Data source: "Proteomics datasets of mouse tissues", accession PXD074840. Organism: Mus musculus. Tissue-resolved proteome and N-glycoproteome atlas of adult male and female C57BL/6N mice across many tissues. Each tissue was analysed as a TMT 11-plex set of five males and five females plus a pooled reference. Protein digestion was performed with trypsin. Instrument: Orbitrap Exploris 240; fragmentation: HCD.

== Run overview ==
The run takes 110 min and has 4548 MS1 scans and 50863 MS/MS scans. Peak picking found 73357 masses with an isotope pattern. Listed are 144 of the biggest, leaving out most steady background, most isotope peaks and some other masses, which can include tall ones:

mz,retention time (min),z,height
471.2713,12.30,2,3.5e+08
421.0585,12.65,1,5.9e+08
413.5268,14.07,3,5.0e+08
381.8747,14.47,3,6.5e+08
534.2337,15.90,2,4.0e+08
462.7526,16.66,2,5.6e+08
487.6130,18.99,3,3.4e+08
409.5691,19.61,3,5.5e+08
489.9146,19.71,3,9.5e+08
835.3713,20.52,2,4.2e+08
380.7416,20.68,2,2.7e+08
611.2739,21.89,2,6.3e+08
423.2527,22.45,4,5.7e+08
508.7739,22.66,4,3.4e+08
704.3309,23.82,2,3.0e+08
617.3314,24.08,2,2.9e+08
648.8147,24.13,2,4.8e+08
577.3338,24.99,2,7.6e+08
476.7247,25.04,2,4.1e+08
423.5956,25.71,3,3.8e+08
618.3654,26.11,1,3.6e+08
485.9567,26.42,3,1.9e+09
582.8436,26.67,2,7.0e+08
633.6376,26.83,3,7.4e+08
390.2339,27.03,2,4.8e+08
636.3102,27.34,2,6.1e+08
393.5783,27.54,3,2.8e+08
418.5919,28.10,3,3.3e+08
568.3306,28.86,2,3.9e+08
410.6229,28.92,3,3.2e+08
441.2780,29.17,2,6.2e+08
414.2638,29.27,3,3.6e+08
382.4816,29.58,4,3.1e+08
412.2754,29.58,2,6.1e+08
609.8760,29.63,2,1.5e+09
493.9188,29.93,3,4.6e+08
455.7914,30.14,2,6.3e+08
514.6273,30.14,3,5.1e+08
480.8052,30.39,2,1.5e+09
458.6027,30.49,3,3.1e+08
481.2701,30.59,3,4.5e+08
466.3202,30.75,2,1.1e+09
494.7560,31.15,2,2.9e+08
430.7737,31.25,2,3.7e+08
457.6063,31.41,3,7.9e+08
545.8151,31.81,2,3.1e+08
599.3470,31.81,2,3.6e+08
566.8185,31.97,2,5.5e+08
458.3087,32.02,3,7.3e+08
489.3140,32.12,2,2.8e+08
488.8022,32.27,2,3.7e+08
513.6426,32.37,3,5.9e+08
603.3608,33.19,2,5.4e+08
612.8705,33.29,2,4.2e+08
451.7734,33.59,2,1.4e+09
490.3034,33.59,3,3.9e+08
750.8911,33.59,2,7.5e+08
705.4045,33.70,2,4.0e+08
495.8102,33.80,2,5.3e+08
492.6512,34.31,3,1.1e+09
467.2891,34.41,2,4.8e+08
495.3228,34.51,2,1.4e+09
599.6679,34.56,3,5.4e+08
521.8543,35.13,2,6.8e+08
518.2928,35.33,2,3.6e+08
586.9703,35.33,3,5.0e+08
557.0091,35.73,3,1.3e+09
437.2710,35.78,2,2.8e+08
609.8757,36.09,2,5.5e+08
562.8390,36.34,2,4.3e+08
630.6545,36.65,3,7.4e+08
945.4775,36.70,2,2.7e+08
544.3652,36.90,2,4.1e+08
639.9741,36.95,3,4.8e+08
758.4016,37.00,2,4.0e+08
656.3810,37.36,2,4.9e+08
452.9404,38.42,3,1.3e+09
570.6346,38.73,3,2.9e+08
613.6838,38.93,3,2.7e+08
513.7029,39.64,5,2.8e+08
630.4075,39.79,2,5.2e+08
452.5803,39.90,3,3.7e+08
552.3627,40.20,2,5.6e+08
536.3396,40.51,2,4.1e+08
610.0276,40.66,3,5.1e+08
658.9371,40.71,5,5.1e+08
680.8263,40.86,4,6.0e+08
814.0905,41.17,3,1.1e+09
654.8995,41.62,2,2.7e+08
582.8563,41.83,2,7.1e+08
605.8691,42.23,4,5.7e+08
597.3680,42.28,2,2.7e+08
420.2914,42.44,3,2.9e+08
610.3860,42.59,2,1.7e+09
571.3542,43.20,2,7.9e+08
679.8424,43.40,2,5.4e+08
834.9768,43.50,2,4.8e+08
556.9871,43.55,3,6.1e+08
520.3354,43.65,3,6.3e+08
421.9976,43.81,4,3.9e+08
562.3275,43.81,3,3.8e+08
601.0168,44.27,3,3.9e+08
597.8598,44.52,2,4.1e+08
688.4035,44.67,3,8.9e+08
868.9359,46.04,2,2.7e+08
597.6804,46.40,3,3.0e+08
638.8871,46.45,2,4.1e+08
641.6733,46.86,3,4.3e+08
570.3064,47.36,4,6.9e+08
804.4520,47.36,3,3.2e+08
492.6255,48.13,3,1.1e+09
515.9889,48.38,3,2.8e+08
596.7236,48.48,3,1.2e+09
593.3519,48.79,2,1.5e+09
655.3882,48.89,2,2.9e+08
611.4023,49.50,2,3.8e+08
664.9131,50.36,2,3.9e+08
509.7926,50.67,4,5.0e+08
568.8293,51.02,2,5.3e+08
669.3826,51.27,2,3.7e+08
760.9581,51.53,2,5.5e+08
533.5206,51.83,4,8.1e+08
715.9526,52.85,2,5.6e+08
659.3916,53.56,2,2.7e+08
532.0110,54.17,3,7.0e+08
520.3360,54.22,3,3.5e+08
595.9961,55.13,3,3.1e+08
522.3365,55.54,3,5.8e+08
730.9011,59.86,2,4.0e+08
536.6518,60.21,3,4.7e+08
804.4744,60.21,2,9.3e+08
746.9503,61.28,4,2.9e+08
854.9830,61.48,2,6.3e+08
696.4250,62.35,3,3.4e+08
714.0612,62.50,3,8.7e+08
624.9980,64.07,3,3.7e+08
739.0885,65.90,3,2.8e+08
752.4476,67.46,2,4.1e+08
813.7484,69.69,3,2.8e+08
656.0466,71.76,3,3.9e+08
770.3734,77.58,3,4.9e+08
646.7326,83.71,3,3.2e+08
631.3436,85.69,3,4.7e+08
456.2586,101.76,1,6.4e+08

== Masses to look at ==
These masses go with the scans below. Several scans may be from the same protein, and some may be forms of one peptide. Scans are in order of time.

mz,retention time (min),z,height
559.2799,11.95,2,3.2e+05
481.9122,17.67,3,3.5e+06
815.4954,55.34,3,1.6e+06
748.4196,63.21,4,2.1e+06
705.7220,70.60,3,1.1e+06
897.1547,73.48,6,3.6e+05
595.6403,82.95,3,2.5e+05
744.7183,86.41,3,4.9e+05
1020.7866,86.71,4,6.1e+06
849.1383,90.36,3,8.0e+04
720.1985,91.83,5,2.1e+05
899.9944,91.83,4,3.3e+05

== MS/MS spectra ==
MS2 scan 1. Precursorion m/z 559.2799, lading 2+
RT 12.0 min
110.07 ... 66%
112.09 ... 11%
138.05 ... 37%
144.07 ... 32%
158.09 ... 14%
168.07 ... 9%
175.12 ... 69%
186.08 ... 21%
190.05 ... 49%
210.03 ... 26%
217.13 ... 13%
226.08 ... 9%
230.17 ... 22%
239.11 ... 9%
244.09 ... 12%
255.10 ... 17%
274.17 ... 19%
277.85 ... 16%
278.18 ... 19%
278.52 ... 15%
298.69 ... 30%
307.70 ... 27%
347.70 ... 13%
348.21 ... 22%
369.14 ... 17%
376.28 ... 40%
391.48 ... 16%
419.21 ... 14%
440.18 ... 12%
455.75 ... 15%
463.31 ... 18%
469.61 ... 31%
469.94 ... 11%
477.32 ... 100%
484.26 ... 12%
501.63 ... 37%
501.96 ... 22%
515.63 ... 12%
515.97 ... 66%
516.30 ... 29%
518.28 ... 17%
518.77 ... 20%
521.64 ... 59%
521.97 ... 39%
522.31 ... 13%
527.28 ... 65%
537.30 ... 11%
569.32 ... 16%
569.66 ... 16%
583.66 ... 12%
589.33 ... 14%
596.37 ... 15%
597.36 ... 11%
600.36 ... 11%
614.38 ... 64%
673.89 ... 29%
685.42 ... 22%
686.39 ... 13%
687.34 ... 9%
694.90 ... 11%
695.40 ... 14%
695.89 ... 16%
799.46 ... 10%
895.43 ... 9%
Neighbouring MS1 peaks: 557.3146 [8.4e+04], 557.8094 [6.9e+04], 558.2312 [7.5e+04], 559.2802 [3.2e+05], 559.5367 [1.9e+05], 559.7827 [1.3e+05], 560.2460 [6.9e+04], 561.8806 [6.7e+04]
Putative peptide: (+42.01)-M(+15.99)ENAHTK(+229.16)
Confidence: secure, 99%
From: Sarcoplasmic/endoplasmic reticulum calcium ATPase 2 (Atp2a2, O55143)
Peak annotations: 376.28 is y1 +K(+229.16), 477.32 is y2 +T, 614.38 is y3 +H, 685.42 is y4 +A, 799.46 is y5 +N, 190.05 is b1 +(+42.01)-M(+15.99), 596.37 is y3-H2O, 597.36 is y3-NH3, 455.75 is y6-H2O^2+, 255.10 is b2-CH4SO, 369.14 is b3-CH4SO, 440.18 is b4-CH4SO, 527.28 is parent-CH4SO^2+, 110.07 is immonium H, 230.17 is cleaved tag

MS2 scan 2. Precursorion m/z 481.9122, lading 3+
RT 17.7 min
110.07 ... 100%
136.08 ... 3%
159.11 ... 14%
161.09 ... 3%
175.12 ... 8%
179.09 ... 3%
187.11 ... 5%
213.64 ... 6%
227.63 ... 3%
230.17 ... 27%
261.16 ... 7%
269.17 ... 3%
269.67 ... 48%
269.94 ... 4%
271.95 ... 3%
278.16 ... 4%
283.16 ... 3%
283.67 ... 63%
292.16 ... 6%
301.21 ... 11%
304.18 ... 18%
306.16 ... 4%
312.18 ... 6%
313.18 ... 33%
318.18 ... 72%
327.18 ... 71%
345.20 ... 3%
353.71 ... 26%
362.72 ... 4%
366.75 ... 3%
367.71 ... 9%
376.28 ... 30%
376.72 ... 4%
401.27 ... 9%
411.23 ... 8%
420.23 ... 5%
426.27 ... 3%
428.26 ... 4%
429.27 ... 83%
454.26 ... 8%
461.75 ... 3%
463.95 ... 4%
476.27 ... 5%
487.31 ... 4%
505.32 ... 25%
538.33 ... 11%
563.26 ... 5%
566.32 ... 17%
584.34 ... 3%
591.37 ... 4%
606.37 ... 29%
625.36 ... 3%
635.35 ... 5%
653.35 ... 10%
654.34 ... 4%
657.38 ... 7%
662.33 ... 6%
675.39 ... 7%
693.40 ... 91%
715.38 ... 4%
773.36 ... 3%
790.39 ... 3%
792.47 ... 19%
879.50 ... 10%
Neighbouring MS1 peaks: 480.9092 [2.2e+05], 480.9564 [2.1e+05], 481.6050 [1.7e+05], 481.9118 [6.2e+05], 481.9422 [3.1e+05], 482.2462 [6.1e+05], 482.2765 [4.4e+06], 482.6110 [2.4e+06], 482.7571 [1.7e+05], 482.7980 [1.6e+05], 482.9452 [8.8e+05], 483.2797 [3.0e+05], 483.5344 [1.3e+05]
Putative peptide: (+229.16)-SHEAQVQEMR
Confidence: secure, 99%
From: Myosin-11 (Myh11, O08638)
Peak annotations: 175.12 is y1 +R, 306.16 is y2 +M, 563.26 is y4 +QE, 662.33 is y5 +V, 790.39 is y6 +Q, 454.26 is b2 +(+229.16)-SH, 227.63 is b2^2+, 292.16 is b3^2+ +E, 654.34 is b4 +A, 773.36 is y6-NH3, 426.27 is a2, 110.07 is immonium H, 230.17 is cleaved tag
Another precursor seems to contribute: (+229.16)-AQHSVSTEK(+229.16) [z=3] - 376.28 is y1, 429.27 is b2, 505.32 is y2, 566.32 is b3, 606.37 is y3, 653.35 is b4, 693.40 is y4, 792.47 is y5, 879.50 is y6

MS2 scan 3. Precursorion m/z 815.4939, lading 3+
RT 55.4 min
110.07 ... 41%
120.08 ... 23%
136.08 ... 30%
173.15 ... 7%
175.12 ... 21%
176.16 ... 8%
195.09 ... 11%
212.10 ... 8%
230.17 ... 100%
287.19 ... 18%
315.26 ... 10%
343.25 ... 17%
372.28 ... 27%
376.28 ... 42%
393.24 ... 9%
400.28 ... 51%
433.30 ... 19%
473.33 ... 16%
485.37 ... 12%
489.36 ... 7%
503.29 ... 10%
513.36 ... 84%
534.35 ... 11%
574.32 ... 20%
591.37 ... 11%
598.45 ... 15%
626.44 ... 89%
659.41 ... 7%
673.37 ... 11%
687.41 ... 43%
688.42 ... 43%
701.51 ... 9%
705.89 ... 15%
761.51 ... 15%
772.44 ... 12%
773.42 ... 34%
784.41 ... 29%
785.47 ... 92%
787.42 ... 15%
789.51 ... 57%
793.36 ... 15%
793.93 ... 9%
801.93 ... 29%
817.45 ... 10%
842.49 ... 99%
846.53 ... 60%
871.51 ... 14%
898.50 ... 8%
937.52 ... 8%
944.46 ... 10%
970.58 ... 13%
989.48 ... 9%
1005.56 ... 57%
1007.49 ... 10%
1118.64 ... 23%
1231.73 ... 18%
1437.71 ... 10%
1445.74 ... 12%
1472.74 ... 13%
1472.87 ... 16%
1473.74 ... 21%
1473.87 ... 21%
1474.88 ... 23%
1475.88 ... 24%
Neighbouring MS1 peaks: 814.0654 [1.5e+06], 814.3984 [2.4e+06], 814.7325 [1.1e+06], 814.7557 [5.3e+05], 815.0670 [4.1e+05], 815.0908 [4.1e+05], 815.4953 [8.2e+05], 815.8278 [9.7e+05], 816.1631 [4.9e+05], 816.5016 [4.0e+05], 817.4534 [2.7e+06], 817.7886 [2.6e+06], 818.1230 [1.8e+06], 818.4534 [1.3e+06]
Putative peptide: (+229.16)-LQSDVVVPVPQSHQVLIK(+229.16)
Confidence: probable, 90%
From: Quinone oxidoreductase (Cryz, P47199)
Peak annotations: 376.28 is y1 +K(+229.16), 489.36 is y2 +I, 701.51 is y4 +VL, 591.37 is y8^2+, 343.25 is b1 +(+229.16)-L, 673.37 is b4 +QSD, 772.44 is b5 +V, 871.51 is b6 +V, 970.58 is b7 +V, 315.26 is a1, 110.07 is immonium H, 230.17 is cleaved tag

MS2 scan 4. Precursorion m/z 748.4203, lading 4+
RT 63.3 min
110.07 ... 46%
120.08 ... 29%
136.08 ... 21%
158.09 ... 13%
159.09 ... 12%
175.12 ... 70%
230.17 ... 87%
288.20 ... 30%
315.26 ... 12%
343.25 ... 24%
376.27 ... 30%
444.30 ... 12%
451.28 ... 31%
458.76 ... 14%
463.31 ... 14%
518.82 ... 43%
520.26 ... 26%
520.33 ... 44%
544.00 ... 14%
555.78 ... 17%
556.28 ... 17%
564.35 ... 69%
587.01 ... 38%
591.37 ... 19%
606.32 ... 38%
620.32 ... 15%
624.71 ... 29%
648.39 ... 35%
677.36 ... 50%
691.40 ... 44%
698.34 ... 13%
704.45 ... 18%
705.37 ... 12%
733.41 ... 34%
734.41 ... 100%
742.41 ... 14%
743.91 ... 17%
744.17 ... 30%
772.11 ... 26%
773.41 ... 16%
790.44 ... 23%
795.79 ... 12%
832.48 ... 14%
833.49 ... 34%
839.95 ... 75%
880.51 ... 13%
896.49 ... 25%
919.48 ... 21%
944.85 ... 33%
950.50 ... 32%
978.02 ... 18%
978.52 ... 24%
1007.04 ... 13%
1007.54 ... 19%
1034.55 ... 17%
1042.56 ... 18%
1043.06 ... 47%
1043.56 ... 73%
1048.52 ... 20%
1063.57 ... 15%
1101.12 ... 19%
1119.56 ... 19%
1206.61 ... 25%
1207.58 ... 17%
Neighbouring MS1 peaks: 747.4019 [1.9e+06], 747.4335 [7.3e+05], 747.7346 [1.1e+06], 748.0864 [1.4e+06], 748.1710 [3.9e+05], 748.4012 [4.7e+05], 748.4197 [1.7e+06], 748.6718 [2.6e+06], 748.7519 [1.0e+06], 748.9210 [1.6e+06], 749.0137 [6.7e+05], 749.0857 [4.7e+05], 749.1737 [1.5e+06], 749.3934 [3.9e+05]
Putative peptide: (+229.16)-K(+229.16)QADLEK(+229.16)EELAEELASSLSGR
Confidence: secure, 98%
From: Myosin-11 (Myh11, O08638)
Peak annotations: 175.12 is y1 +R, 606.32 is y6, 677.36 is y7 +A, 790.44 is y8 +L, 919.48 is y9 +E, 1048.52 is y10 +E, 1119.56 is y11 +A, 451.28 is b4^2+, 544.00 is b8^3+, 587.01 is b9^3+ +E, 624.71 is b10^3+ +L, 648.39 is b11^3+ +A, 691.40 is b12^3+ +E, 1101.12 is b13^2+ +E, 734.41 is b13^3+, 772.11 is b14^3+ +L, 795.79 is b15^3+ +A, 158.09 is y1-NH3, 773.41 is y8-NH3, 743.91 is parent-H2O^4+, 744.17 is parent-NH3^4+, 230.17 is cleaved tag

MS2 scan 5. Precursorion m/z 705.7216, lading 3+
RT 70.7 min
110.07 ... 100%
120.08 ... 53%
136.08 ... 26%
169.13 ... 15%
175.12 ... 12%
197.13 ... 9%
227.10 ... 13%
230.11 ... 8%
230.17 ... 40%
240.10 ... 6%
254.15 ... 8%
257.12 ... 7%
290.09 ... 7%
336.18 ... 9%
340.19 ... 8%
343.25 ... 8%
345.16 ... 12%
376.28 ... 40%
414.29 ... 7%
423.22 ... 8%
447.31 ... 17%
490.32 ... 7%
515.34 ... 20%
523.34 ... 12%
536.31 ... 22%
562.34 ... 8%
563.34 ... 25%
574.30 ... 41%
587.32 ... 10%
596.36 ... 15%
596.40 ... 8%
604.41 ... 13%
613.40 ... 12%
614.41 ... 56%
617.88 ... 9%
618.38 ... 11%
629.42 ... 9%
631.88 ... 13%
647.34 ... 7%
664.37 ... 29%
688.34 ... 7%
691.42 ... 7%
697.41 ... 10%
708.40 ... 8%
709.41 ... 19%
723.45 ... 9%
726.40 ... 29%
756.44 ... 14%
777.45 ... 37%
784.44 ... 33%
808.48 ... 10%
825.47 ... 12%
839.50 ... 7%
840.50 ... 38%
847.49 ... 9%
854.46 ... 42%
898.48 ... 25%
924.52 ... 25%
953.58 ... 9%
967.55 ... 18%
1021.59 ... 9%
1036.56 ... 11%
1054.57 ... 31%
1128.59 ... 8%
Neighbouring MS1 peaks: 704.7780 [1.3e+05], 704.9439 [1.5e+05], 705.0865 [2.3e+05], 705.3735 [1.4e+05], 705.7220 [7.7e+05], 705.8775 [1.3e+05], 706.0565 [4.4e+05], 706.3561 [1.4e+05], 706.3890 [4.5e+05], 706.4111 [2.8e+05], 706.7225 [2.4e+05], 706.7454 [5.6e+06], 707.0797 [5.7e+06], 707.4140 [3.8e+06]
Putative peptide: (+229.16)-VSFYQLSHFLQC(+57.02)K(+229.16)
Confidence: secure, 99%
From: Sarcoplasmic/endoplasmic reticulum calcium ATPase 2 (Atp2a2, O55143)
Peak annotations: 376.28 is y1 +K(+229.16), 536.31 is y2 +C(+57.02), 664.37 is y3 +Q, 777.45 is y4 +L, 924.52 is y5 +F, 563.34 is b3 +(+229.16)-VSF, 726.40 is b4 +Y, 854.46 is b5 +Q, 967.55 is b6 +L, 1054.57 is b7 +S, 647.34 is y3-NH3, 1036.56 is b7-H2O, 587.32 is b8-H2O^2+, 110.07 is immonium H, 120.08 is immonium F, 136.08 is immonium Y, 230.17 is cleaved tag

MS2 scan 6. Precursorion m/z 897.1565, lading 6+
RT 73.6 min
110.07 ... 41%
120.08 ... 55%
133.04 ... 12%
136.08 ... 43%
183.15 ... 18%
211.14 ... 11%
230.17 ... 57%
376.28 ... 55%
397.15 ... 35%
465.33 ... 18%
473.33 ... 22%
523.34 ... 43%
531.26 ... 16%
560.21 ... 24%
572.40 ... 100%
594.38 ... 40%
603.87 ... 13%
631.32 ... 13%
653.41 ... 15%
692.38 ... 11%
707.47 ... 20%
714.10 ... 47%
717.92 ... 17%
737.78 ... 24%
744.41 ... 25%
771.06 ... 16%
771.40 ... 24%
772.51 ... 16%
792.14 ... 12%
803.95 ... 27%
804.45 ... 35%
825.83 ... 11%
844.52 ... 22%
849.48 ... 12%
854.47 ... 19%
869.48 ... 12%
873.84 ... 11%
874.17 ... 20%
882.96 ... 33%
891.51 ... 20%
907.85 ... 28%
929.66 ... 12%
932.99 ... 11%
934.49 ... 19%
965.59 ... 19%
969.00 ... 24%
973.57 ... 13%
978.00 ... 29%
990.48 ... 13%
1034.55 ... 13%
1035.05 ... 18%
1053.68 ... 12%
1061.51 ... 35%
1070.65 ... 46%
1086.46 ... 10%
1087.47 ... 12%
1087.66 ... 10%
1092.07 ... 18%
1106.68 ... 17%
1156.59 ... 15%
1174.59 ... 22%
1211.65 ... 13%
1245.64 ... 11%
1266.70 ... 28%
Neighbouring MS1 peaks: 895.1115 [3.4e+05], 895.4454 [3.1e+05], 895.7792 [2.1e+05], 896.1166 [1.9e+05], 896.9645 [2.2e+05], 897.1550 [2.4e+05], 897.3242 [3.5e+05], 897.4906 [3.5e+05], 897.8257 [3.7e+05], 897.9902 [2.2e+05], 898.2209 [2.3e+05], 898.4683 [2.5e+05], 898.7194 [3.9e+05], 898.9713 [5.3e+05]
Putative peptide: (+229.16)-MFILDK(+229.16)VEGDTC(+57.02)SLNEFSITGSTYAPIGEVQK(+229.16)DDK(+229.16)PVK(+229.16)
Confidence: probable, 90%
From: Sarcoplasmic/endoplasmic reticulum calcium ATPase 2 (Atp2a2, O55143)
Peak annotations: 376.28 is y1 +K(+229.16), 572.40 is y3 +PV, 929.66 is y4 +K(+229.16), 465.33 is y4^2+, 965.59 is y11^2+, 1070.65 is y13^2+ +PI, 714.10 is y13^3+, 737.78 is y14^3+ +A, 792.14 is y15^3+ +Y, 825.83 is y16^3+ +T, 873.84 is y18^3+ +GS, 849.48 is b5, 603.87 is b6^2+ +K(+229.16), 653.41 is b7^2+ +V, 717.92 is b8^2+ +E, 803.95 is b10^2+ +GD, 854.47 is b11^2+ +T, 934.49 is b12^2+ +C(+57.02), 978.00 is b13^2+ +S, 1034.55 is b14^2+ +L, 969.00 is b13-H2O^2+, 183.15 is internal-PI-CO, 211.14 is internal-PI, 120.08 is immonium F, 133.04 is immonium C(cam), 136.08 is immonium Y, 230.17 is cleaved tag, 804.45 is b10^2+ 13C, 874.17 is y18^3+ 13C, 1035.05 is b14^2+ 13C

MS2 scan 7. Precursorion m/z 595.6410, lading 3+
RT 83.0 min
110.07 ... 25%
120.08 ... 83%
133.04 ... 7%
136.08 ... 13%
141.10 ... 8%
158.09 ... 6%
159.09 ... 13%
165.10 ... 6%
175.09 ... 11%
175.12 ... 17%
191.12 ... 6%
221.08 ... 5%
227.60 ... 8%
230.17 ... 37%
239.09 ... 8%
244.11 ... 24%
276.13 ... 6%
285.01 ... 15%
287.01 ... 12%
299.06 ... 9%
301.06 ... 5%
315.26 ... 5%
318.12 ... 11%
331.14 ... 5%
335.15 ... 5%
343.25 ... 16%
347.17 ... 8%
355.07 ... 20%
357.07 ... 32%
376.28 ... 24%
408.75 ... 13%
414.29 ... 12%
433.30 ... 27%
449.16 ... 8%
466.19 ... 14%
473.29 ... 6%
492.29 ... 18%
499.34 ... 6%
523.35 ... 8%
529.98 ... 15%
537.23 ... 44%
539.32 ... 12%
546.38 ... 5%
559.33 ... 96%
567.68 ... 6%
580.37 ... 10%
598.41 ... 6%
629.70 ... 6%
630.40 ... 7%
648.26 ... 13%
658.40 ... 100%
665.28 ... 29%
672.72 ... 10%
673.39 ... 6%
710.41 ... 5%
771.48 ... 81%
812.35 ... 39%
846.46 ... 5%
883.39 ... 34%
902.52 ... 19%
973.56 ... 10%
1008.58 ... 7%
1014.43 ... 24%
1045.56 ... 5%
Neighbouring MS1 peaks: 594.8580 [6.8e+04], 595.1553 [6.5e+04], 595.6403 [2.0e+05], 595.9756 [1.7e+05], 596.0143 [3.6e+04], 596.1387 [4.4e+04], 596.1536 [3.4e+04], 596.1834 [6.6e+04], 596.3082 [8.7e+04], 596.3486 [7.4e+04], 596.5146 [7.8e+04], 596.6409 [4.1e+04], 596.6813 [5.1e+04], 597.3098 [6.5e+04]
Putative peptide: (+229.16)-ITDVIMAFQAMC(+57.02)R
Confidence: secure, 99%
From: Myosin-11 (Myh11, O08638)
Peak annotations: 175.12 is y1 +R, 335.15 is y2 +C(+57.02), 466.19 is y3 +M, 537.23 is y4 +A, 665.28 is y5 +Q, 812.35 is y6 +F, 883.39 is y7 +A, 1014.43 is y8 +M, 343.25 is b1 +(+229.16)-I, 559.33 is b3 +TD, 658.40 is b4 +V, 771.48 is b5 +I, 902.52 is b6 +M, 973.56 is b7 +A, 158.09 is y1-NH3, 318.12 is y2-NH3, 449.16 is y3-NH3, 648.26 is y5-NH3, 315.26 is a1, 630.40 is a4, 276.13 is internal-FQ, 331.14 is internal-QAM, 347.17 is internal-AFQ, 120.08 is immonium F, 133.04 is immonium C(cam), 230.17 is cleaved tag

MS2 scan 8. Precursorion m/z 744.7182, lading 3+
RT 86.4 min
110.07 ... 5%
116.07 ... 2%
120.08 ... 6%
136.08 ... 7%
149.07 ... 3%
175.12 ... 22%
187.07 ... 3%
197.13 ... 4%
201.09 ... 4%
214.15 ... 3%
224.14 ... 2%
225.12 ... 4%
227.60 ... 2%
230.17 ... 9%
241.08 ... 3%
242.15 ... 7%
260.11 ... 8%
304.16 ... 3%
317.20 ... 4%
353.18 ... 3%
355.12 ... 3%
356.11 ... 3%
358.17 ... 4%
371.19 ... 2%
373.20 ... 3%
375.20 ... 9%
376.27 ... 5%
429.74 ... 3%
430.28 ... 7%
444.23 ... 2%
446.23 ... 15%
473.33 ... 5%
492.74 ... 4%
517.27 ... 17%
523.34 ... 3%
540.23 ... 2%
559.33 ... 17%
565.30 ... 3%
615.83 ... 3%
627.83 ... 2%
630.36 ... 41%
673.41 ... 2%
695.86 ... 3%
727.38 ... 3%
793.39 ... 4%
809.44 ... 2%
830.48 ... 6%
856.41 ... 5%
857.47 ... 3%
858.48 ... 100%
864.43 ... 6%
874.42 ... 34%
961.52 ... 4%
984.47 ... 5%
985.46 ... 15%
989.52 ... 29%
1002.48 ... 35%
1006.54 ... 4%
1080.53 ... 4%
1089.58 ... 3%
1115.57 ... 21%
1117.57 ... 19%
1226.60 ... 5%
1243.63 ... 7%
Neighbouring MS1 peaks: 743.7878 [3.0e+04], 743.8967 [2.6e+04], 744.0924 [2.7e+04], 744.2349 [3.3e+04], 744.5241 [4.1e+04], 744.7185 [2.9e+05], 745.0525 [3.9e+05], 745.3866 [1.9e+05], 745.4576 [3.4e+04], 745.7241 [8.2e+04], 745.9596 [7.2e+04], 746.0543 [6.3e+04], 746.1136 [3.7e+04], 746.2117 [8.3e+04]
Putative peptide: (+229.16)-SLEADLMQLQEDLAAAER
Confidence: secure, 99%
From: Myosin-11 (Myh11, O08638)
Peak annotations: 175.12 is y1 +R, 304.16 is y2 +E, 375.20 is y3 +A, 446.23 is y4 +A, 517.27 is y5 +A, 874.42 is y8 +EDL, 1002.48 is y9 +Q, 1115.57 is y10 +L, 1243.63 is y11 +Q, 317.20 is b1 +(+229.16)-S, 430.28 is b2 +L, 559.33 is b3 +E, 858.48 is b6 +ADL, 989.52 is b7 +M, 1117.57 is b8 +Q, 358.17 is y3-NH3, 856.41 is y8-H2O, 984.47 is y9-H2O, 985.46 is y9-NH3, 492.74 is y9-H2O^2+, 1226.60 is y11-NH3, 727.38 is b5-H2O, 830.48 is a6, 961.52 is a7, 1089.58 is a8, 187.07 is internal-AD, 201.09 is internal-EA, 214.15 is internal-QL-CO, 242.15 is internal-QL, 260.11 is internal-MQ, 353.18 is internal-LQE-H2O, 371.19 is internal-LQE, 230.17 is cleaved tag

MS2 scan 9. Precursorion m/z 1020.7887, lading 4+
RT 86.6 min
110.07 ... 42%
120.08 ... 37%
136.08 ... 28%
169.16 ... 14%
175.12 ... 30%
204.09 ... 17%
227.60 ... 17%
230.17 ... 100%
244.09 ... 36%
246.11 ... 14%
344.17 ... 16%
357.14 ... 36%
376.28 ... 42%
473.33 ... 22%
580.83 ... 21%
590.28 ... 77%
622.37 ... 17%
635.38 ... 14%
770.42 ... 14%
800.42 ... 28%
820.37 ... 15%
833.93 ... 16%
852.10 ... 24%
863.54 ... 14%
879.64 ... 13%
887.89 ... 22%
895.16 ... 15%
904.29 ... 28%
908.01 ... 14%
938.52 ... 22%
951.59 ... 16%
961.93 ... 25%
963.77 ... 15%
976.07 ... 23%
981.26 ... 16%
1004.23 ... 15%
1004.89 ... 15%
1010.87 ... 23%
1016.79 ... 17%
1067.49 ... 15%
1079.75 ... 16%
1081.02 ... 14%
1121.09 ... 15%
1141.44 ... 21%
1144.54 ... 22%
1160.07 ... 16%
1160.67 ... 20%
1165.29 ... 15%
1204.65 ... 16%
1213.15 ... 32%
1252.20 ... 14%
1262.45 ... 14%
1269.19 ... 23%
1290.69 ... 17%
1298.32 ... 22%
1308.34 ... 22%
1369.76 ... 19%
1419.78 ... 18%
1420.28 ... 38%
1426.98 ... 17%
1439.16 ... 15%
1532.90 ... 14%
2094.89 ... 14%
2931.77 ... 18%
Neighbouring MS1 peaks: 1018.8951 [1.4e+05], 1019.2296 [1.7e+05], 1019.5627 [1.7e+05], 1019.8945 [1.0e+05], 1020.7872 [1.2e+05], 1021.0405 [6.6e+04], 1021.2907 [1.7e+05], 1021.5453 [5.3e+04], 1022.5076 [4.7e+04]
Putative peptide: (+229.16)-NMDPLNDNVTSLLNASSDK(+229.16)FVADLWK(+229.16)DVDR
Confidence: uncertain, 60%
Other candidates: anything else - uncertain, 40%
From: Myosin-11 (Myh11, O08638), if the peptide is right
Peak annotations: 175.12 is y1 +R, 1160.67 is y7, 580.83 is y7^2+, 1269.19 is y18^2+, 1419.78 is y21^2+ +TSL, 590.28 is b3 +(+229.16)-NMD, 800.42 is b5 +PL, 120.08 is immonium F, 230.17 is cleaved tag, 1420.28 is y21^2+ 13C

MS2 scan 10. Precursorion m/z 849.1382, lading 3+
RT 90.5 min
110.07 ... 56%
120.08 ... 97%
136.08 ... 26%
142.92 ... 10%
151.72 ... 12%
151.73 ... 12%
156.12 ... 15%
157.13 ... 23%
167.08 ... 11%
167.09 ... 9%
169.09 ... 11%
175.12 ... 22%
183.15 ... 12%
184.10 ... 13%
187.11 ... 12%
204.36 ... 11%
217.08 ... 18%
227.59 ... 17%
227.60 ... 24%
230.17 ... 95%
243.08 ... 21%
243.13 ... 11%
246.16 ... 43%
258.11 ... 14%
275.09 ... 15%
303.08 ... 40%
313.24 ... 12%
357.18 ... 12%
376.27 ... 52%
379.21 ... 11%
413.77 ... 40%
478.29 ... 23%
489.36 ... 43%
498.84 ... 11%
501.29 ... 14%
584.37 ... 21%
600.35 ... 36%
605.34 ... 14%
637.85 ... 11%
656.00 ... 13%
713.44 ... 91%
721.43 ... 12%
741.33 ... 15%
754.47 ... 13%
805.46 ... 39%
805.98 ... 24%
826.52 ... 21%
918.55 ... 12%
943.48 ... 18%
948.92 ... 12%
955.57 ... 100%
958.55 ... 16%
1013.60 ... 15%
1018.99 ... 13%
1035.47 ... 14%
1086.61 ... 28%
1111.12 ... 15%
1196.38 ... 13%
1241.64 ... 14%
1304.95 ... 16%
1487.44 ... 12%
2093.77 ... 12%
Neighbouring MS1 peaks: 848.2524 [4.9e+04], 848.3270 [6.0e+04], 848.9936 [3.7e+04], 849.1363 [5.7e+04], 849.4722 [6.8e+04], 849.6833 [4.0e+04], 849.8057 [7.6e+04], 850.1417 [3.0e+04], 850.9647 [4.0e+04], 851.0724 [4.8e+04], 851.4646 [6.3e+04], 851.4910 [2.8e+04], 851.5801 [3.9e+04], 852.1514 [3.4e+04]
Putative peptide: (+229.16)-GVDVIIEMLANENLSNDLK(+229.16)
Confidence: secure, 99%
From: Quinone oxidoreductase (Cryz, P47199)
Peak annotations: 376.27 is y1 +K(+229.16), 489.36 is y2 +L, 805.46 is y5 +SND, 918.55 is y6 +L, 501.29 is b3 +(+229.16)-GVD, 600.35 is b4 +V, 713.44 is b5 +I, 826.52 is b6 +I, 955.57 is b7 +E, 1086.61 is b8 +M, 357.18 is internal-ENL, 230.17 is cleaved tag

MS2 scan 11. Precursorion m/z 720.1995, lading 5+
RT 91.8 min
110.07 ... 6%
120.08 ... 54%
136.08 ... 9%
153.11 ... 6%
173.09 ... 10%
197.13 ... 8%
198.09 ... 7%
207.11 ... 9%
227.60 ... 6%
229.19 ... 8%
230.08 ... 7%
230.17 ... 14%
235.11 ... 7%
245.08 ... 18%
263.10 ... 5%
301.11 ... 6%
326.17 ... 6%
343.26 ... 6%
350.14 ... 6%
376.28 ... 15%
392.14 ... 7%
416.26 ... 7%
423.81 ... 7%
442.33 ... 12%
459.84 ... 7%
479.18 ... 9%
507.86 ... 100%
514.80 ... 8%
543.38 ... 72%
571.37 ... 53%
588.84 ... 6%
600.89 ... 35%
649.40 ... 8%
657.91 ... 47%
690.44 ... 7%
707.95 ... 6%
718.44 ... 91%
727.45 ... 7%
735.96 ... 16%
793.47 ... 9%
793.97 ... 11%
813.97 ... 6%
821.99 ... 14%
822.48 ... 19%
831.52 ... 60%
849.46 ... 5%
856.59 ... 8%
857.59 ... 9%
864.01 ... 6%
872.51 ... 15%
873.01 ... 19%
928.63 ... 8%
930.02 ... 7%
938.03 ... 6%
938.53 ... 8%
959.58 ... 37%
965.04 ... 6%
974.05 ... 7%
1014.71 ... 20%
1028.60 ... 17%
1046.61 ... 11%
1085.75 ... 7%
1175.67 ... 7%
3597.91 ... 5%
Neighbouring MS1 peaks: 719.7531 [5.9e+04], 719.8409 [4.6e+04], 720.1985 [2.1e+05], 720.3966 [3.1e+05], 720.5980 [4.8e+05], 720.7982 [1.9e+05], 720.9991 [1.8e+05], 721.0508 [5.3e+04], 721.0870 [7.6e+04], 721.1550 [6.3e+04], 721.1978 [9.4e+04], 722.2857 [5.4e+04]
Putative peptide: (+229.16)-IVEFLQSFDEITAMTGDGVNDAPALK(+229.16)K(+229.16)
Confidence: probable, 90%
From: Sarcoplasmic/endoplasmic reticulum calcium ATPase 2 (Atp2a2, O55143)
Peak annotations: 376.28 is y1 +K(+229.16), 423.81 is y3^2+ +LK(+229.16), 1014.71 is y5 +PA, 507.86 is y5^2+, 1085.75 is y6 +A, 543.38 is y6^2+, 600.89 is y7^2+ +D, 657.91 is y8^2+ +N, 735.96 is y10^2+ +GV, 793.47 is y11^2+ +D, 821.99 is y12^2+ +G, 872.51 is y13^2+ +T, 938.03 is y14^2+ +M, 343.26 is b1 +(+229.16)-I, 442.33 is b2 +V, 571.37 is b3 +E, 718.44 is b4 +F, 831.52 is b5 +L, 959.58 is b6 +Q, 1046.61 is b7 +S, 649.40 is y8-NH3^2+, 727.45 is y10-NH3^2+, 965.04 is y15-NH3^2+, 1028.60 is b7-H2O, 1175.67 is b8-H2O, 690.44 is a4, 173.09 is internal-TA, 207.11 is internal-SF-CO, 230.08 is internal-ND, 235.11 is internal-SF, 245.08 is internal-DE, 263.10 is internal-FD, 301.11 is internal-NDA, 350.14 is internal-SFD, 392.14 is internal-FDE, 479.18 is internal-SFDE, 120.08 is immonium F, 230.17 is cleaved tag, 793.97 is y11^2+ 13C, 822.48 is y12^2+ 13C, 873.01 is y13^2+ 13C, 938.53 is y14^2+ 13C

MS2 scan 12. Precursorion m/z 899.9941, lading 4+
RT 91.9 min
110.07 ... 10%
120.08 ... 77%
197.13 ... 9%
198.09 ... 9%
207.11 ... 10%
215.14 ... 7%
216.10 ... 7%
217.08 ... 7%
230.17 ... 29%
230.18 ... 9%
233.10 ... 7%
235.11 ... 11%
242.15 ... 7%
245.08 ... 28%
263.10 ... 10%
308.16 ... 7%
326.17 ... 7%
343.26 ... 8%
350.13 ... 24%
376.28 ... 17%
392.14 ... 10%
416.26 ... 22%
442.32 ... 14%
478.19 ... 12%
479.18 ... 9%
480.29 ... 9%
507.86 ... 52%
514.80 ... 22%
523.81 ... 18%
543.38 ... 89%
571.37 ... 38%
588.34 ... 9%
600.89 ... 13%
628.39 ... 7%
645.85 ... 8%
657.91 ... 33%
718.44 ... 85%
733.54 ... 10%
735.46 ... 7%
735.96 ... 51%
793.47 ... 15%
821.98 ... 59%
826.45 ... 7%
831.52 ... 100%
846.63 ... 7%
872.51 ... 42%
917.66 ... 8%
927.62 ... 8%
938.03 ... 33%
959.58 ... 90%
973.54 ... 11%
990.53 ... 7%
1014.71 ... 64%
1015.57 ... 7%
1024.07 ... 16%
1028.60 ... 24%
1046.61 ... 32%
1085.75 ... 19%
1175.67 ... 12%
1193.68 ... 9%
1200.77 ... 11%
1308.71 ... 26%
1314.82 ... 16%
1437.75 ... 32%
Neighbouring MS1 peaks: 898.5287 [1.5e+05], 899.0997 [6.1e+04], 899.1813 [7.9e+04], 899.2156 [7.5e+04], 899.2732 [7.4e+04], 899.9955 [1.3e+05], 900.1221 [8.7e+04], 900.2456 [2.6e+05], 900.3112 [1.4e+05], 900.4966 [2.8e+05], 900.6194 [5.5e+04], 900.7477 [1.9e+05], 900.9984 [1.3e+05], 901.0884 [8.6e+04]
The same neutral mass as scan 11, in a different charge state and at about the same time. The peaks in common include that scan's y6^2+, y7^2+, y8^2+, y10^2+, y11^2+, y12^2+, y13^2+ and y14^2+.
Putative peptide: (+229.16)-IVEFLQSFDEITAMTGDGVNDAPALK(+229.16)K(+229.16)
Confidence: secure, 99%
From: Sarcoplasmic/endoplasmic reticulum calcium ATPase 2 (Atp2a2, O55143)
Peak annotations: 376.28 is y1 +K(+229.16), 733.54 is y2 +K(+229.16), 846.63 is y3 +L, 917.66 is y4 +A, 1014.71 is y5 +P, 507.86 is y5^2+, 1085.75 is y6 +A, 543.38 is y6^2+, 1200.77 is y7 +D, 600.89 is y7^2+, 1314.82 is y8 +N, 657.91 is y8^2+, 735.96 is y10^2+ +GV, 793.47 is y11^2+ +D, 821.98 is y12^2+ +G, 872.51 is y13^2+ +T, 938.03 is y14^2+ +M, 973.54 is y15^2+ +A, 1024.07 is y16^2+ +T, 343.26 is b1 +(+229.16)-I, 442.32 is b2 +V, 571.37 is b3 +E, 718.44 is b4 +F, 831.52 is b5 +L, 959.58 is b6 +Q, 1046.61 is b7 +S, 1193.68 is b8 +F, 1308.71 is b9 +D, 1437.75 is b10 +E, 1028.60 is b7-H2O, 1175.67 is b8-H2O, 197.13 is internal-IT-H2O, 198.09 is internal-QS-H2O, 207.11 is internal-SF-CO, 215.14 is internal-IT, 216.10 is internal-QS, 217.08 is internal-DE-CO, 233.10 is internal-MT, 235.11 is internal-SF, 242.15 is internal-LQ, 245.08 is internal-DE, 263.10 is internal-FD, 350.13 is internal-SFD, 392.14 is internal-FDE, 478.19 is internal-QSFD, 479.18 is internal-SFDE, 120.08 is immonium F, 230.17 is cleaved tag

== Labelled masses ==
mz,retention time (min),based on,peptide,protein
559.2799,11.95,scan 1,(+42.01)-M(+15.99)ENAHTK(+229.16),Atp2a2
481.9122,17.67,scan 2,(+229.16)-SHEAQVQEMR,Myh11
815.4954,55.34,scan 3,(+229.16)-LQSDVVVPVPQSHQVLIK(+229.16),Cryz
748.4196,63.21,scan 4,(+229.16)-K(+229.16)QADLEK(+229.16)EELAEELASSLSGR,Myh11
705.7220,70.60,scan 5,(+229.16)-VSFYQLSHFLQC(+57.02)K(+229.16),Atp2a2
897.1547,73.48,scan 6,(+229.16)-MFILDK(+229.16)VEGDTC(+57.02)SLNEFSITGSTYAPIGEVQK(+229.16)DDK(+229.16)PVK(+229.16),Atp2a2
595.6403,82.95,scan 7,(+229.16)-ITDVIMAFQAMC(+57.02)R,Myh11
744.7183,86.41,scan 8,(+229.16)-SLEADLMQLQEDLAAAER,Myh11
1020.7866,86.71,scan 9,(+229.16)-NMDPLNDNVTSLLNASSDK(+229.16)FVADLWK(+229.16)DVDR (uncertain),"Myh11, if the peptide is right"
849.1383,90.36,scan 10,(+229.16)-GVDVIIEMLANENLSNDLK(+229.16),Cryz
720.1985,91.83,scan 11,(+229.16)-IVEFLQSFDEITAMTGDGVNDAPALK(+229.16)K(+229.16),Atp2a2
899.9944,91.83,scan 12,(+229.16)-IVEFLQSFDEITAMTGDGVNDAPALK(+229.16)K(+229.16),Atp2a2

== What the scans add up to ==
- Scans 1, 5, 6, 11 and 12: 4 peptides of Sarcoplasmic/endoplasmic reticulum calcium ATPase 2 (Atp2a2, O55143). These scans cover residues 1-7, 366-403, 686-712 and 864-876 of its 1044 residues.
- Scans 2, 4, 7 and 8: 4 peptides of Myosin-11 (Myh11, O08638). These scans cover residues 786-798, 1189-1198, 1684-1701 and 1704-1724 of its 1972 residues. Scan 9 may belong here too.
- Scans 3 and 10: 2 peptides of Quinone oxidoreductase (Cryz, P47199). These scans cover residues 24-41 and 219-237 of its 331 residues.